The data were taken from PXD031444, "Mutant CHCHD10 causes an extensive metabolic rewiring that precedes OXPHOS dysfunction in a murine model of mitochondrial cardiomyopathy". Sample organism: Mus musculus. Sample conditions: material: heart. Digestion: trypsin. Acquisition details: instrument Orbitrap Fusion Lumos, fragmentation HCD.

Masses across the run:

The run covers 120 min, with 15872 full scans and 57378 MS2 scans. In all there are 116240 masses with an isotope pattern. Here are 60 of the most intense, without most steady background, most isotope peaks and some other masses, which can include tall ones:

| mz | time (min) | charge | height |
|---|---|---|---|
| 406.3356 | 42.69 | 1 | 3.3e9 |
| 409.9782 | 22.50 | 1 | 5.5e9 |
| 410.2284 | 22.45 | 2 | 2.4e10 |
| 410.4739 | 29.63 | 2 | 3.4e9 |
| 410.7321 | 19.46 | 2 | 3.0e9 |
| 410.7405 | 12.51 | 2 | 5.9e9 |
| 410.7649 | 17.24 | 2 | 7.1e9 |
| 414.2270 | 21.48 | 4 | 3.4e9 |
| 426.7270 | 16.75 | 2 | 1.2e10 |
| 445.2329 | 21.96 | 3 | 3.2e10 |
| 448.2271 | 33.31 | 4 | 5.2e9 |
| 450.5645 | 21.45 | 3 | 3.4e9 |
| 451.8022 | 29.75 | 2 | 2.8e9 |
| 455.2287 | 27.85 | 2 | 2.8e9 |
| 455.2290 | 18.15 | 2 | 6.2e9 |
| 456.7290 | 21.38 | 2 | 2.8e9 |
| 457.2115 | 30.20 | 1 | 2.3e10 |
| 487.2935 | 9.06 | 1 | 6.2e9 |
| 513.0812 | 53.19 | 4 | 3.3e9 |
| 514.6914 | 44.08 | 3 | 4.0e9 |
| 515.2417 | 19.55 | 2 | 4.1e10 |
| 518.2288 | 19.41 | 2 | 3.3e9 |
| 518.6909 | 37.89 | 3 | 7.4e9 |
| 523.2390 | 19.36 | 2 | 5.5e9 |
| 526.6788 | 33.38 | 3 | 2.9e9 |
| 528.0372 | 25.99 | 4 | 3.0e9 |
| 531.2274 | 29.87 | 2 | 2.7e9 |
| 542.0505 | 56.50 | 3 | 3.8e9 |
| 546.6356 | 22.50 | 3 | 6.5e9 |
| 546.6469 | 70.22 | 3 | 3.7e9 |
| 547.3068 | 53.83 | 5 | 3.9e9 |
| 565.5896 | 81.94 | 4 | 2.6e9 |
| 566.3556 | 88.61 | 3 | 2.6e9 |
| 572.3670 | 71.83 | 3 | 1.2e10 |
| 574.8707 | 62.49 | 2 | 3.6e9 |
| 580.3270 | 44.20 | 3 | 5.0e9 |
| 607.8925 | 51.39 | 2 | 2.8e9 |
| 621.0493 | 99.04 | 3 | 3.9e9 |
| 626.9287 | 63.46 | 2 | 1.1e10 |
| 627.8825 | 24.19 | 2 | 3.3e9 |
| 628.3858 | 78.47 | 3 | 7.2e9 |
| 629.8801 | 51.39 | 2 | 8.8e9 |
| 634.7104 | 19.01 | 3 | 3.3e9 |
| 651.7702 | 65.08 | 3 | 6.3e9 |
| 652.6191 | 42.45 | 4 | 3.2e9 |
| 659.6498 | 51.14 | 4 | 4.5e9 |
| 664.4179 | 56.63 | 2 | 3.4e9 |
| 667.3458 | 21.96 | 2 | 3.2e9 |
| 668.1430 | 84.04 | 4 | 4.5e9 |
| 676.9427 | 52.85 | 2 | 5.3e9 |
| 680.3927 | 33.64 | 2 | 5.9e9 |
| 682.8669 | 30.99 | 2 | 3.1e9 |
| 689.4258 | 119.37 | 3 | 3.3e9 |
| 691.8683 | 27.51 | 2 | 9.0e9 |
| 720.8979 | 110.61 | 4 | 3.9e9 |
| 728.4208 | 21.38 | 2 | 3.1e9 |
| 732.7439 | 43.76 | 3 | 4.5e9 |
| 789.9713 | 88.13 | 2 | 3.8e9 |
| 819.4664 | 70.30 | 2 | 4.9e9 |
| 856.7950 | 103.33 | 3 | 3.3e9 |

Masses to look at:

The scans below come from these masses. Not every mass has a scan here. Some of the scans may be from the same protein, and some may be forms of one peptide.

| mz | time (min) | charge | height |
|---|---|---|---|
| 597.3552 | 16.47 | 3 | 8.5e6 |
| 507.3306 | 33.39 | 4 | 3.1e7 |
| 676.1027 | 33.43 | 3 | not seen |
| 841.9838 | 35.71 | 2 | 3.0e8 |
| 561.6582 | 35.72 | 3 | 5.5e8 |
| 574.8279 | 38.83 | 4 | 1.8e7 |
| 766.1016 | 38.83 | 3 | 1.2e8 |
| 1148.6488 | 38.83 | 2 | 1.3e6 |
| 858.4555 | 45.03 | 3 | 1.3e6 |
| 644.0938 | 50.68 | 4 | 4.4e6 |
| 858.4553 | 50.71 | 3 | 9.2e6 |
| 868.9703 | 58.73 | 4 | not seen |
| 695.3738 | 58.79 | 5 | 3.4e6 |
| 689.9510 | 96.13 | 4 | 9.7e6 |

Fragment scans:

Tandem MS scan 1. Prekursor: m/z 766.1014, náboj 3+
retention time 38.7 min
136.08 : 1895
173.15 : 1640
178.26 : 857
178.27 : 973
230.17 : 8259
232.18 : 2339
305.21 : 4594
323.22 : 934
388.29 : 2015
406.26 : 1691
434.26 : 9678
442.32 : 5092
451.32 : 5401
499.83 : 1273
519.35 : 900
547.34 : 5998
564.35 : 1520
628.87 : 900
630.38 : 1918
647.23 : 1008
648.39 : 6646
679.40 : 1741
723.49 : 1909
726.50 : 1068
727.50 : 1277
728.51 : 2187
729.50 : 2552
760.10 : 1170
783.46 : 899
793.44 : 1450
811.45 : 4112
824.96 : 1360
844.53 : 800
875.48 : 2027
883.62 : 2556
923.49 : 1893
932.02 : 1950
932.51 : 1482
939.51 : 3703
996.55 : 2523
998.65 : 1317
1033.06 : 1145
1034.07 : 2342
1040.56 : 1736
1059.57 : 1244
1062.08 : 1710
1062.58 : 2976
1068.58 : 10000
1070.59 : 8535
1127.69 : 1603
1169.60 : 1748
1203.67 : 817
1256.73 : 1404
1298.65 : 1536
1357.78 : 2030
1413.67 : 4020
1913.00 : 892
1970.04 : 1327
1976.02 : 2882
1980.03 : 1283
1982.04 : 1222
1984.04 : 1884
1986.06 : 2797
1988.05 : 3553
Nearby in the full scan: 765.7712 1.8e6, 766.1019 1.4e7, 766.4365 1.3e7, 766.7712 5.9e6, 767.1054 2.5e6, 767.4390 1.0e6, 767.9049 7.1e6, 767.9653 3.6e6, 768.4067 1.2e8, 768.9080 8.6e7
Hits:
- [TMTpro]-ELTYQTEEDK[TMTpro]K[TMTpro] (0.99)
Labelled peaks: 451.32 [y1 +K[TMTpro]] | 883.62 [y2 +K[TMTpro]] | 442.32 [y2^2] | 998.65 [y3 +D] | 499.83 [y3^2] | 1127.69 [y4 +E] | 564.35 [y4^2] | 1256.73 [y5 +E] | 628.87 [y5^2] | 1357.78 [y6 +T] | 679.40 [y6^2] | 824.96 [y8^2 +YQ] | 875.48 [y9^2 +T] | 932.02 [y10^2 +L] | 434.26 [b1 +[TMTpro]-E] | 547.34 [b2 +L] | 648.39 [b3 +T] | 811.45 [b4 +Y] | 939.51 [b5 +Q] | 1040.56 [b6 +T] | 1169.60 [b7 +E] | 1298.65 [b8 +E] | 1413.67 [b9 +D] | 923.49 [b10^2 +K[TMTpro]] | 630.38 [b3-H2O] | 793.44 [b4-H2O] | 406.26 [a1] | 519.35 [a2] | 783.46 [a4] | 760.10 [prec-H2O^3] | 136.08 [imm. Y] | 305.21 [cleaved tag]

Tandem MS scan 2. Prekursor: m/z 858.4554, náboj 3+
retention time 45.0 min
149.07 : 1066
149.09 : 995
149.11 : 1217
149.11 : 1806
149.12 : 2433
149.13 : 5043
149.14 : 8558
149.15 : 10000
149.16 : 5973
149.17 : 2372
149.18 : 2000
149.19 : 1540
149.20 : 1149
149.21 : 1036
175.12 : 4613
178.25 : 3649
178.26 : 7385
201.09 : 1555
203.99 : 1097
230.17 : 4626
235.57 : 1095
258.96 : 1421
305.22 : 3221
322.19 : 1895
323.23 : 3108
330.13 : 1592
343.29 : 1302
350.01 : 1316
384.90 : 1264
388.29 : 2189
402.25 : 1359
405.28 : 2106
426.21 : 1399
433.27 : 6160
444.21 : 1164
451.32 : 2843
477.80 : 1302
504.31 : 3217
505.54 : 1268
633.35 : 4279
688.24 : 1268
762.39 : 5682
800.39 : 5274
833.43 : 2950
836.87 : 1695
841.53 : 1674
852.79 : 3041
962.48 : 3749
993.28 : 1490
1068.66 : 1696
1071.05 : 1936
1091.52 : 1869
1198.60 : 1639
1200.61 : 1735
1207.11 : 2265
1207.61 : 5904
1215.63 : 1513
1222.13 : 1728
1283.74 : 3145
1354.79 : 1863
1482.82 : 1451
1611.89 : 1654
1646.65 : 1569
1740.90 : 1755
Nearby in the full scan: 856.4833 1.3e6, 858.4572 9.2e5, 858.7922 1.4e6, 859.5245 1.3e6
Hits:
- [TMTpro]-QAEEAEEQANTNLSK[TMTpro]FR (0.99)
Labelled peaks: 175.12 [y1 +R] | 322.19 [y2 +F] | 841.53 [y4 +SK[TMTpro]] | 477.80 [y5^2 +L] | 1068.66 [y6 +N] | 1283.74 [y8 +NT] | 1354.79 [y9 +A] | 1482.82 [y10 +Q] | 1611.89 [y11 +E] | 1740.90 [y12 +E] | 1071.05 [y16^2] | 433.27 [b1 +[TMTpro]-Q] | 504.31 [b2 +A] | 633.35 [b3 +E] | 762.39 [b4 +E] | 833.43 [b5 +A] | 962.48 [b6 +E] | 1091.52 [b7 +E] | 405.28 [a1] | 852.79 [prec-NH3^3] | 330.13 [int(AEE)] | 305.22 [cleaved tag]

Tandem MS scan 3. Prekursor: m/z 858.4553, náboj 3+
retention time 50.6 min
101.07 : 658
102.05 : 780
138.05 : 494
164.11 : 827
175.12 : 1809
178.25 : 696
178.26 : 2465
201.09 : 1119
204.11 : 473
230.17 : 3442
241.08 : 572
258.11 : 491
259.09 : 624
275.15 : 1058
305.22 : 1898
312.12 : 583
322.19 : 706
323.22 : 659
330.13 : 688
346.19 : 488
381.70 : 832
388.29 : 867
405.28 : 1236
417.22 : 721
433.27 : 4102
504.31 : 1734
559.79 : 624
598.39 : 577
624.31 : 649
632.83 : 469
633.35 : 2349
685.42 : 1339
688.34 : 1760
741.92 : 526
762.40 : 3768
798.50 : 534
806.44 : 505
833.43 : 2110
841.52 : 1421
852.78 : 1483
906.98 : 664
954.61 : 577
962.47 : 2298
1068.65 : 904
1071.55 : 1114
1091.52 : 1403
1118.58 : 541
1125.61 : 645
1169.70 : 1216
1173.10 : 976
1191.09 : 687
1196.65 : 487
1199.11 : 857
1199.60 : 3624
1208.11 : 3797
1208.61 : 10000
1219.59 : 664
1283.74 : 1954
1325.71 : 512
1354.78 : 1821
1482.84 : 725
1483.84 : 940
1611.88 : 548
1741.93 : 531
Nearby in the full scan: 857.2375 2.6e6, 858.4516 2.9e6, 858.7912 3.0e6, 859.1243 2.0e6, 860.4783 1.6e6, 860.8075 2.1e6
The same precursor as scan 2, but 6 min later. Shared peaks include scan 2's y1, y2, y4, y6, y8, y9, y10 and y11.
Hits:
- [TMTpro]-QAEEAEEQANTNLSK[TMTpro]FR (0.99)
Labelled peaks: 175.12 [y1 +R] | 322.19 [y2 +F] | 841.52 [y4 +SK[TMTpro]] | 954.61 [y5 +L] | 1068.65 [y6 +N] | 1169.70 [y7 +T] | 1283.74 [y8 +N] | 1354.78 [y9 +A] | 1482.84 [y10 +Q] | 741.92 [y10^2] | 1611.88 [y11 +E] | 806.44 [y11^2] | 433.27 [b1 +[TMTpro]-Q] | 504.31 [b2 +A] | 633.35 [b3 +E] | 762.40 [b4 +E] | 833.43 [b5 +A] | 962.47 [b6 +E] | 1091.52 [b7 +E] | 1219.59 [b8 +Q] | 405.28 [a1] | 852.78 [prec-NH3^3] | 312.12 [int(AEE-H2O)] | 330.13 [int(AEE)] | 101.07 [imm. Q] | 102.05 [imm. E] | 305.22 [cleaved tag] | 1483.84 [y10 13C]

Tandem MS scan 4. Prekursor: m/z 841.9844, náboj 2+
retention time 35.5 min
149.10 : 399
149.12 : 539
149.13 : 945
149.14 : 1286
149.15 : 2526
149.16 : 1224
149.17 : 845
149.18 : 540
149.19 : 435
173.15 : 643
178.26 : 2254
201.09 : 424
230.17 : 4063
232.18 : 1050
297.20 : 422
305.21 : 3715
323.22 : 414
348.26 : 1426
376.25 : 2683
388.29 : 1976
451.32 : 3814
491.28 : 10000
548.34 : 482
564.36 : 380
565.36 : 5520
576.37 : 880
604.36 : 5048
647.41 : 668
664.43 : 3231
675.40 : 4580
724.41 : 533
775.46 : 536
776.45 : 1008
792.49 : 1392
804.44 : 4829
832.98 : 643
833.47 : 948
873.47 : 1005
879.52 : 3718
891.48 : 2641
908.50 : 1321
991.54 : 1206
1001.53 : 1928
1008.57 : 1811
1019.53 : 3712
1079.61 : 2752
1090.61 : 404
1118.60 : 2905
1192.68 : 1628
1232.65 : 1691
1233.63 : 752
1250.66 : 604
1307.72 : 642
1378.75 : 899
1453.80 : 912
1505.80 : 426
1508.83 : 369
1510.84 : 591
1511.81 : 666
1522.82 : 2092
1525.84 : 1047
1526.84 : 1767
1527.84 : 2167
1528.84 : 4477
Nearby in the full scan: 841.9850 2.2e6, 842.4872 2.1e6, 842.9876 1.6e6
Hits:
- [TMTpro]-ADIAESQVNK[TMTpro] (0.99)
Labelled peaks: 451.32 [y1 +K[TMTpro]] | 565.36 [y2 +N] | 664.43 [y3 +V] | 792.49 [y4 +Q] | 879.52 [y5 +S] | 1008.57 [y6 +E] | 1079.61 [y7 +A] | 1192.68 [y8 +I] | 1307.72 [y9 +D] | 376.25 [b1 +[TMTpro]-A] | 491.28 [b2 +D] | 604.36 [b3 +I] | 675.40 [b4 +A] | 804.44 [b5 +E] | 891.48 [b6 +S] | 1019.53 [b7 +Q] | 1118.60 [b8 +V] | 1232.65 [b9 +N] | 548.34 [y2-NH3] | 647.41 [y3-NH3] | 775.46 [y4-NH3] | 991.54 [y6-NH3] | 873.47 [b6-H2O] | 1001.53 [b7-H2O] | 348.26 [a1] | 576.37 [a3] | 776.45 [a5] | 1090.61 [a8] | 832.98 [prec-H2O^2] | 833.47 [prec-NH3^2] | 201.09 [int(AE)] | 305.21 [cleaved tag]

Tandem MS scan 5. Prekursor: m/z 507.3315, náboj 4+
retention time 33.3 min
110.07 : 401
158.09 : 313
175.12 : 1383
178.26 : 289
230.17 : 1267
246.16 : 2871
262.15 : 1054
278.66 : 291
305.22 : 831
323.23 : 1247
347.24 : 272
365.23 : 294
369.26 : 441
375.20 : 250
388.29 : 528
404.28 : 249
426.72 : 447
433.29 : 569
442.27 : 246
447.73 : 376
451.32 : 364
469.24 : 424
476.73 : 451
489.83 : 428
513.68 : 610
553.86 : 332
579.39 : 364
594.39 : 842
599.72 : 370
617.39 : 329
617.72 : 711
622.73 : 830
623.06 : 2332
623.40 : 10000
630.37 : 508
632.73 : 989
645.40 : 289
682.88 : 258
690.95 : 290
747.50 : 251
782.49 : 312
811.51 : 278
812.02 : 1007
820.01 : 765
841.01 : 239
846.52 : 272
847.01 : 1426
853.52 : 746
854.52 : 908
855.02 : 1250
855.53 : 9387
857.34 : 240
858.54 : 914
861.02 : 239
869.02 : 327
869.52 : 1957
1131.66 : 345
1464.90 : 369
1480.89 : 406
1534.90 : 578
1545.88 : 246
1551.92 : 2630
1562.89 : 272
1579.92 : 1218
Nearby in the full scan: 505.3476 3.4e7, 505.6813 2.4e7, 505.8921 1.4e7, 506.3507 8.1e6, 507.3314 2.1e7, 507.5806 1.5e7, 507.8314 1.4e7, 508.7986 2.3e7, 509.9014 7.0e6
Hits:
- [TMTpro]-K[TMTpro]QIQK[TMTpro]LEAR (0.45)
- [TMTpro]-K[TMTpro]QLQK[TMTpro]LEAR (0.45)
Labelled peaks, taking the likeliest candidate: 175.12 [y1 +R] | 246.16 [y2 +A] | 375.20 [y3 +E] | 645.40 [y8^2] | 369.26 [b1^2 +[TMTpro]-K[TMTpro]] | 433.29 [b2^2 +Q] | 489.83 [b3^2 +I] | 553.86 [b4^2 +Q] | 513.68 [b5^3 +K[TMTpro]] | 594.39 [b7^3 +LE] | 158.09 [y1-NH3] | 305.22 [cleaved tag]

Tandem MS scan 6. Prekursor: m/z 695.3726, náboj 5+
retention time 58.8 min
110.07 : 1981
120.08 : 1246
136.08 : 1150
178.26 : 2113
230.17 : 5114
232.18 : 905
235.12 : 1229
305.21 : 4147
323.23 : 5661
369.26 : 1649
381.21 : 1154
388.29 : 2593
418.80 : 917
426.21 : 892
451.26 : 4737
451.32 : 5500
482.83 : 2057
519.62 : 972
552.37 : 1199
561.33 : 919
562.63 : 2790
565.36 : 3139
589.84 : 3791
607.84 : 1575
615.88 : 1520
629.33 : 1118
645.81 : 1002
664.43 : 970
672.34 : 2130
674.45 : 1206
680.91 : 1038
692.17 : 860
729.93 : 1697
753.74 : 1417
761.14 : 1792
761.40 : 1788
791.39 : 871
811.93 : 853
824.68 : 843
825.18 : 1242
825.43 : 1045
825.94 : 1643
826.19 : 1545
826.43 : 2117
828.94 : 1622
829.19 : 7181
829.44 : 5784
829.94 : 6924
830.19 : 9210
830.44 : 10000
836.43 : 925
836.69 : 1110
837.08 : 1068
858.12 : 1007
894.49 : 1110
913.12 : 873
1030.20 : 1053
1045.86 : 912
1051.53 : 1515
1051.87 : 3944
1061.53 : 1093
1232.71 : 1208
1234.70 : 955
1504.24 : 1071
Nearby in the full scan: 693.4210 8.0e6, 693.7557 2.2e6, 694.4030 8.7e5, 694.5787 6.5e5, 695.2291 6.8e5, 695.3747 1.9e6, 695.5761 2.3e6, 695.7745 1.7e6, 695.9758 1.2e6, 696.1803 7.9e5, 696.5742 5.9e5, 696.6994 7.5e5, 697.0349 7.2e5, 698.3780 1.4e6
Hits: unassigned

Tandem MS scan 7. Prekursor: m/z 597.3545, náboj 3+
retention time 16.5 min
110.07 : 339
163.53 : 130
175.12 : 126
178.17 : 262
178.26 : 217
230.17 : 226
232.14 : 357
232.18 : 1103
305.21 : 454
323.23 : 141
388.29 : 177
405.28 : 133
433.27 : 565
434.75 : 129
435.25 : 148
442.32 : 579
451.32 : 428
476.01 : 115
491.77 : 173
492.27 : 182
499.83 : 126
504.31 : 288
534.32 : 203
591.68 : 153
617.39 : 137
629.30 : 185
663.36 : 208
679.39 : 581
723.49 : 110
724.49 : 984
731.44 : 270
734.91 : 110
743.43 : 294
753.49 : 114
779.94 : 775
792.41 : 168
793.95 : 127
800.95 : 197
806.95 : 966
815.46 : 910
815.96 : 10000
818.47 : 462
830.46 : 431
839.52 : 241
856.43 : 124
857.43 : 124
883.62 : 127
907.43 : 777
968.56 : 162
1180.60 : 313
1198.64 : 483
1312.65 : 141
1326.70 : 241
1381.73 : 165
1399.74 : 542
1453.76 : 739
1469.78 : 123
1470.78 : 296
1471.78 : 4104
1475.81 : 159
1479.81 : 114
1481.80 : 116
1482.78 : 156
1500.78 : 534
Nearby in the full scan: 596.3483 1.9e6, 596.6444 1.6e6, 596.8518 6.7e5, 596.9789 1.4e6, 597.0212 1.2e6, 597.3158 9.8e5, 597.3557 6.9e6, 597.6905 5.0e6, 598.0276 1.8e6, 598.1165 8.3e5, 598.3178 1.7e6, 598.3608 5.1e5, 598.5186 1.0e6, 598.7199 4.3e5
Against scan 1, the neutral mass is about 506.24 Da lighter. The peaks in common include that scan's y1, y2, y2^2, y3^2 and y6^2. Moved by the same mass: scan 1's b5 to 433.27 (b1 here), b6 to 534.32 (b2 here), b7 to 663.36 (b3 here), b8 to 792.41 (b4 here), b9 to 907.43 (b5 here).
Hits:
- [TMTpro]-QTEEDK[TMTpro]K[TMTpro] (0.85)
- something else (0.15)
Labelled peaks: 451.32 [y1 +K[TMTpro]] | 883.62 [y2 +K[TMTpro]] | 442.32 [y2^2] | 499.83 [y3^2 +D] | 679.39 [y6^2 +TEE] | 433.27 [b1 +[TMTpro]-Q] | 534.32 [b2 +T] | 663.36 [b3 +E] | 792.41 [b4 +E] | 907.43 [b5 +D] | 405.28 [a1] | 591.68 [prec-NH3^3] | 305.21 [cleaved tag]

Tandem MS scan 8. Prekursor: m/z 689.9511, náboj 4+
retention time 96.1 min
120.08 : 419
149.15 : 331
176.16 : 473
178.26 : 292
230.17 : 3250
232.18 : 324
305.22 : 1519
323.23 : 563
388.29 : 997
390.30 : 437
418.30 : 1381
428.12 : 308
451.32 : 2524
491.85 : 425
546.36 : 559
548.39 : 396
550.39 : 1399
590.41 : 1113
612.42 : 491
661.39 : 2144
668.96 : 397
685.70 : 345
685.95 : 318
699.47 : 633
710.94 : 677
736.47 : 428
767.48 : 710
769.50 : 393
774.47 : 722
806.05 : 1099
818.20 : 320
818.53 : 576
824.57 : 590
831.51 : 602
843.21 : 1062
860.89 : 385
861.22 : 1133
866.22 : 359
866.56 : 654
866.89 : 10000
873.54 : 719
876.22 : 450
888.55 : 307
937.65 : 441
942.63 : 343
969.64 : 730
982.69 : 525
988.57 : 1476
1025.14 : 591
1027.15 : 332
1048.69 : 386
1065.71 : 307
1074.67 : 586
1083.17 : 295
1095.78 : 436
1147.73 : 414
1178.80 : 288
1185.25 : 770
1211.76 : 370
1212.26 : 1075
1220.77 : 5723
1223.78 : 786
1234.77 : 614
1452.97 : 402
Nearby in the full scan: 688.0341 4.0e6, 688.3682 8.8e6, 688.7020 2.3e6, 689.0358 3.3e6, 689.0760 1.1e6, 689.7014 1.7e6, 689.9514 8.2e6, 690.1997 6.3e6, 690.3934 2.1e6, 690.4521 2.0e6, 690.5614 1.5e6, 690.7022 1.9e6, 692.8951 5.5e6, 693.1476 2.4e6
Hits:
- [TMTpro]-LQDLVDK[TMTpro]LQLK[TMTpro]VK[TMTpro] (0.99)
Labelled peaks: 451.32 [y1 +K[TMTpro]] | 550.39 [y2 +V] | 982.69 [y3 +K[TMTpro]] | 491.85 [y3^2] | 1095.78 [y4 +L] | 548.39 [y4^2] | 612.42 [y5^2 +Q] | 668.96 [y6^2 +L] | 590.41 [y7^3 +K[TMTpro]] | 942.63 [y8^2 +D] | 699.47 [y10^3 +LV] | 418.30 [b1 +[TMTpro]-L] | 546.36 [b2 +Q] | 661.39 [b3 +D] | 774.47 [b4 +L] | 873.54 [b5 +V] | 988.57 [b6 +D] | 710.94 [b7^2 +K[TMTpro]] | 767.48 [b8^2 +L] | 831.51 [b9^2 +Q] | 736.47 [b11^3 +LK[TMTpro]] | 769.50 [b12^3 +V] | 390.30 [a1] | 685.70 [prec-NH3^4] | 305.22 [cleaved tag] | 685.95 [prec-NH3^4 13C]

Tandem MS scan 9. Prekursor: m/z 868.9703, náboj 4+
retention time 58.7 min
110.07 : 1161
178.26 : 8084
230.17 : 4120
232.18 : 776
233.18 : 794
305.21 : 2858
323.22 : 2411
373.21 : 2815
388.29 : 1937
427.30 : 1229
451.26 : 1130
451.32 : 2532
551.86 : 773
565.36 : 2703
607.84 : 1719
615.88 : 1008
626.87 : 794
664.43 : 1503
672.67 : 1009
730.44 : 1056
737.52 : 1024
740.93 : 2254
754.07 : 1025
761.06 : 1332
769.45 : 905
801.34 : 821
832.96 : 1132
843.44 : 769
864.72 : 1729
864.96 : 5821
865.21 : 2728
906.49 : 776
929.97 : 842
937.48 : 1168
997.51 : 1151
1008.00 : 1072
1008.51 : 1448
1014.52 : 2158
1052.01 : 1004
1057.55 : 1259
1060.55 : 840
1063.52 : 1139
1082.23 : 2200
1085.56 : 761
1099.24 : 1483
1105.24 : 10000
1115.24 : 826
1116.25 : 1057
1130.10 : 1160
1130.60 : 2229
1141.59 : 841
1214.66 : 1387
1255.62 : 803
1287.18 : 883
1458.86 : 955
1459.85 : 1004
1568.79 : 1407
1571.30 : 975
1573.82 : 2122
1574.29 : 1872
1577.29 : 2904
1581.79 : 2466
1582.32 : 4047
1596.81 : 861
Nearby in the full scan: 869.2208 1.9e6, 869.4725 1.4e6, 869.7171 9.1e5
Hits:
- [TMTpro]-K[TMTpro]VQHELDEAEERADIAESQVNK[TMTpro] with a sodium ion in place of a proton (+21.982 Da); the site is not settled (0.40)
- something else (0.60)
Labelled peaks: 451.32 [y1 +K[TMTpro]] | 565.36 [y2 +N] | 664.43 [y3 +V] | 1214.66 [y8] | 607.84 [y8^2] | 843.44 [y12^2] | 1008.00 [y15^2 +EAE] | 737.52 [b1 +[TMTpro]-K[TMTpro]] | 615.88 [b5^2] | 1458.86 [b7 +LD] | 1130.10 [b14^2] | 864.72 [prec-NH3^4] | 110.07 [imm. H] | 305.21 [cleaved tag] | 864.96 [prec-NH3^4 13C] | 865.21 [prec-NH3^4 13C2] | 1008.51 [y15^2 13C] | 1130.60 [b14^2 13C] | 1459.85 [b7 13C]

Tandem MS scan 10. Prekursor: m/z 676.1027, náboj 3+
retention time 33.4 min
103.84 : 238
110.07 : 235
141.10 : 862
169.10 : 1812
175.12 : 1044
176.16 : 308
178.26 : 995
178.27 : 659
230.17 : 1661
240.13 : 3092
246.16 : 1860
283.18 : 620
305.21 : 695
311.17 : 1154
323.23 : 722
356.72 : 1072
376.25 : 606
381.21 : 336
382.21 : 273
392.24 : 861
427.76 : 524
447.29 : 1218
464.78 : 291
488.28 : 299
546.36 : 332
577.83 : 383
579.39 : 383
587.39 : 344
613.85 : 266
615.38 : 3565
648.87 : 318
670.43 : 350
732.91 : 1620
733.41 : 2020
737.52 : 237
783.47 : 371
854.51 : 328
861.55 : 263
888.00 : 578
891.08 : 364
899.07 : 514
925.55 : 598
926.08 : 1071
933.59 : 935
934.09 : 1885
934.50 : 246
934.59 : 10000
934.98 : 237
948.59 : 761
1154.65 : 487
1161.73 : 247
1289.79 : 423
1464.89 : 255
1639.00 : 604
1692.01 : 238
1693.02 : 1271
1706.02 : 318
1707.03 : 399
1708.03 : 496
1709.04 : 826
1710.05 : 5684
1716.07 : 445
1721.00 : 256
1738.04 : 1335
Hits:
- [TMTpro]-K[TMTpro]QIQK[TMTpro]LEAR (0.45)
- [TMTpro]-K[TMTpro]QLQK[TMTpro]LEAR (0.45)
Labelled peaks, taking the likeliest candidate: 175.12 [y1 +R] | 246.16 [y2 +A] | 488.28 [y4 +LE] | 1161.73 [y7 +IQK[TMTpro]] | 1289.79 [y8 +Q] | 737.52 [b1 +[TMTpro]-K[TMTpro]] | 891.08 [b7^2] | 670.43 [prec-NH3^3] | 305.21 [cleaved tag]

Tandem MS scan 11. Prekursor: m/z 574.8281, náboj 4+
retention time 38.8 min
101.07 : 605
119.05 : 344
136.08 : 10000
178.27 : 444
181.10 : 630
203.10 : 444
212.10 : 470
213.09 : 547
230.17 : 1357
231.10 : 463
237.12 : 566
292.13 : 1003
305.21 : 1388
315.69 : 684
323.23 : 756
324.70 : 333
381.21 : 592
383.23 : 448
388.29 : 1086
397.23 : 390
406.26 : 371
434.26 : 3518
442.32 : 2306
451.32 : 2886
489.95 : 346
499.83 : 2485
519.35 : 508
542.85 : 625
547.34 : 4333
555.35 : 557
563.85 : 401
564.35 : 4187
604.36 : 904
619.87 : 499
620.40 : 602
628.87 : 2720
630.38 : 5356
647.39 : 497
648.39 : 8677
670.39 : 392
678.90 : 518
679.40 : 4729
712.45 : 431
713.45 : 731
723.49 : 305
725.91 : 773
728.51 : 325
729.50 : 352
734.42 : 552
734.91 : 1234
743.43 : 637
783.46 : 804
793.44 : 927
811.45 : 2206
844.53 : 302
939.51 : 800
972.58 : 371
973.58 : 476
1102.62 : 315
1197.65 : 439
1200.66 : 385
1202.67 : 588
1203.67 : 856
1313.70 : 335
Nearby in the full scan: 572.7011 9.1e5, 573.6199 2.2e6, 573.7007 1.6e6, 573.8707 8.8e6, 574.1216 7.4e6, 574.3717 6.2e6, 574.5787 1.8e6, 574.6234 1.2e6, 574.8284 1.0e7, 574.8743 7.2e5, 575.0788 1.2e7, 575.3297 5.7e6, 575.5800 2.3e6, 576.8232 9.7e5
Same neutral mass as scan 1, in a different charge state and at about the same time. Shared peaks include that scan's b4, b5, y1, y2^2, y3^2, y4^2, y5^2 and y6^2.
Hits:
- [TMTpro]-ELTYQTEEDK[TMTpro]K[TMTpro] (0.99)
Labelled peaks: 451.32 [y1 +K[TMTpro]] | 442.32 [y2^2 +K[TMTpro]] | 499.83 [y3^2 +D] | 564.35 [y4^2 +E] | 628.87 [y5^2 +E] | 679.40 [y6^2 +T] | 743.43 [y7^2 +Q] | 434.26 [b1 +[TMTpro]-E] | 547.34 [b2 +L] | 648.39 [b3 +T] | 811.45 [b4 +Y] | 939.51 [b5 +Q] | 555.35 [y4-H2O^2] | 619.87 [y5-H2O^2] | 670.39 [y6-H2O^2] | 734.42 [y7-H2O^2] | 734.91 [y7-NH3^2] | 630.38 [b3-H2O] | 793.44 [b4-H2O] | 406.26 [a1] | 519.35 [a2] | 620.40 [a3] | 783.46 [a4] | 203.10 [int(TE-CO)] | 213.09 [int(TE-H2O)] | 231.10 [int(TE)] | 292.13 [int(YQ)] | 101.07 [imm. Q] | 136.08 [imm. Y] | 305.21 [cleaved tag]

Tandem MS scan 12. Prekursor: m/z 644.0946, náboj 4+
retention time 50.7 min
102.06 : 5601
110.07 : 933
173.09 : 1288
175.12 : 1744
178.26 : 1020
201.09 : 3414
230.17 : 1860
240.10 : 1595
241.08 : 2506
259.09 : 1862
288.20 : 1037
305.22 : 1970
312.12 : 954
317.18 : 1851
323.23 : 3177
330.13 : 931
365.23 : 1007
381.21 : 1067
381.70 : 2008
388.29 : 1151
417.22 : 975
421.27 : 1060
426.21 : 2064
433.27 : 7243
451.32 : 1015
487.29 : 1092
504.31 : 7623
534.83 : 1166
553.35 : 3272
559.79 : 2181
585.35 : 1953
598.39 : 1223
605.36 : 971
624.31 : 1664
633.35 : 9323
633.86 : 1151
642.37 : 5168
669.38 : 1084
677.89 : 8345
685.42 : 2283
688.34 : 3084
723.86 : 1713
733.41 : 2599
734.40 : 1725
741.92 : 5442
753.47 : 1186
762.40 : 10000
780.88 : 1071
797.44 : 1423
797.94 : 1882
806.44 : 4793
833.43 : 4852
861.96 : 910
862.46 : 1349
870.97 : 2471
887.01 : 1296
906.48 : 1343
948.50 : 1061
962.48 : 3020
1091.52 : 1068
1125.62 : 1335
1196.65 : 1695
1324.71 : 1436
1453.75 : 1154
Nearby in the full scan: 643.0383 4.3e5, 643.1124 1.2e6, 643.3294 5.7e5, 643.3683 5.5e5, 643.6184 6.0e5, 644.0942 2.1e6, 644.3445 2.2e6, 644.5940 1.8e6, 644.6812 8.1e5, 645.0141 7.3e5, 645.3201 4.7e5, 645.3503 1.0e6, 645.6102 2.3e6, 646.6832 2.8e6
Same neutral mass as scan 2, at another charge, but 6 min later. Recurring here: that scan's b1, b2, b3, b4, b5, b6, b7 and y1.
Hits:
- [TMTpro]-QAEEAEEQANTNLSK[TMTpro]FR (0.99)
Labelled peaks: 175.12 [y1 +R] | 421.27 [y4^2 +SK[TMTpro]F] | 534.83 [y6^2 +NL] | 585.35 [y7^2 +T] | 642.37 [y8^2 +N] | 677.89 [y9^2 +A] | 741.92 [y10^2 +Q] | 806.44 [y11^2 +E] | 870.97 [y12^2 +E] | 906.48 [y13^2 +A] | 433.27 [b1 +[TMTpro]-Q] | 504.31 [b2 +A] | 633.35 [b3 +E] | 762.40 [b4 +E] | 833.43 [b5 +A] | 962.48 [b6 +E] | 1091.52 [b7 +E] | 633.86 [y8-NH3^2] | 669.38 [y9-NH3^2] | 733.41 [y10-NH3^2] | 797.44 [y11-H2O^2] | 797.94 [y11-NH3^2] | 861.96 [y12-H2O^2] | 487.29 [b2-NH3] | 605.36 [a3] | 734.40 [a4] | 173.09 [int(AE-CO)] | 201.09 [int(AE)] | 241.08 [int(EE-H2O)] | 259.09 [int(EE)] | 312.12 [int(AEE-H2O)] | 330.13 [int(AEE)] | 102.06 [imm. E] | 305.22 [cleaved tag] | 862.46 [y12-H2O^2 13C]

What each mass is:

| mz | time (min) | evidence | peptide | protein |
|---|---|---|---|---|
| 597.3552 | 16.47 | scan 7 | [TMTpro]-QTEEDK[TMTpro]K[TMTpro] | Myh6 |
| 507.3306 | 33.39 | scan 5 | [TMTpro]-K[TMTpro]QIQK[TMTpro]LEAR (I or L uncertain) | Myh6 (or a close relative) |
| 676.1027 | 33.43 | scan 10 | [TMTpro]-K[TMTpro]QIQK[TMTpro]LEAR (I or L uncertain) | Myh6 (or a close relative) |
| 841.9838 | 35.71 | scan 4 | [TMTpro]-ADIAESQVNK[TMTpro] | Myh6 (or a close relative) |
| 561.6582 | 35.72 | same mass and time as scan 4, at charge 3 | [TMTpro]-ADIAESQVNK[TMTpro] | Myh6 (or a close relative) |
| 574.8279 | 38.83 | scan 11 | [TMTpro]-ELTYQTEEDK[TMTpro]K[TMTpro] | Myh6 |
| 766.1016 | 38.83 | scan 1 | [TMTpro]-ELTYQTEEDK[TMTpro]K[TMTpro] | Myh6 |
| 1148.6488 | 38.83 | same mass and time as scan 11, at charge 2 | [TMTpro]-ELTYQTEEDK[TMTpro]K[TMTpro] | Myh6 |
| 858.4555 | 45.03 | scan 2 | [TMTpro]-QAEEAEEQANTNLSK[TMTpro]FR | Myh6 (or a close relative) |
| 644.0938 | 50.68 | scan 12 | [TMTpro]-QAEEAEEQANTNLSK[TMTpro]FR | Myh6 (or a close relative) |
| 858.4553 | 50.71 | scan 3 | [TMTpro]-QAEEAEEQANTNLSK[TMTpro]FR | Myh6 (or a close relative) |
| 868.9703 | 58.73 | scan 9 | [TMTpro]-K[TMTpro]VQHELDEAEERADIAESQVNK[TMTpro] and a sodium ion in place of a proton (+21.982 Da), position not fixed by the fragments (only a guess) | Myh6 (or a close relative), if the peptide is right |
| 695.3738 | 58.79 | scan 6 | not assigned | - |
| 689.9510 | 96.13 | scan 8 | [TMTpro]-LQDLVDK[TMTpro]LQLK[TMTpro]VK[TMTpro] | Myh6 (or a close relative) |

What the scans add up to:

- Scans 1, 2, 3, 4, 5, 7, 8, 10, 11 and 12: 6 peptides of Myosin-6 (Myh6, Q02566). These scans cover residues 1812-1820, 1851-1861, 1866-1878, 1883-1899 and 1912-1921 of its 1938 residues. 4 of the peptides could also come from a close relative. Scan 9 may belong here too.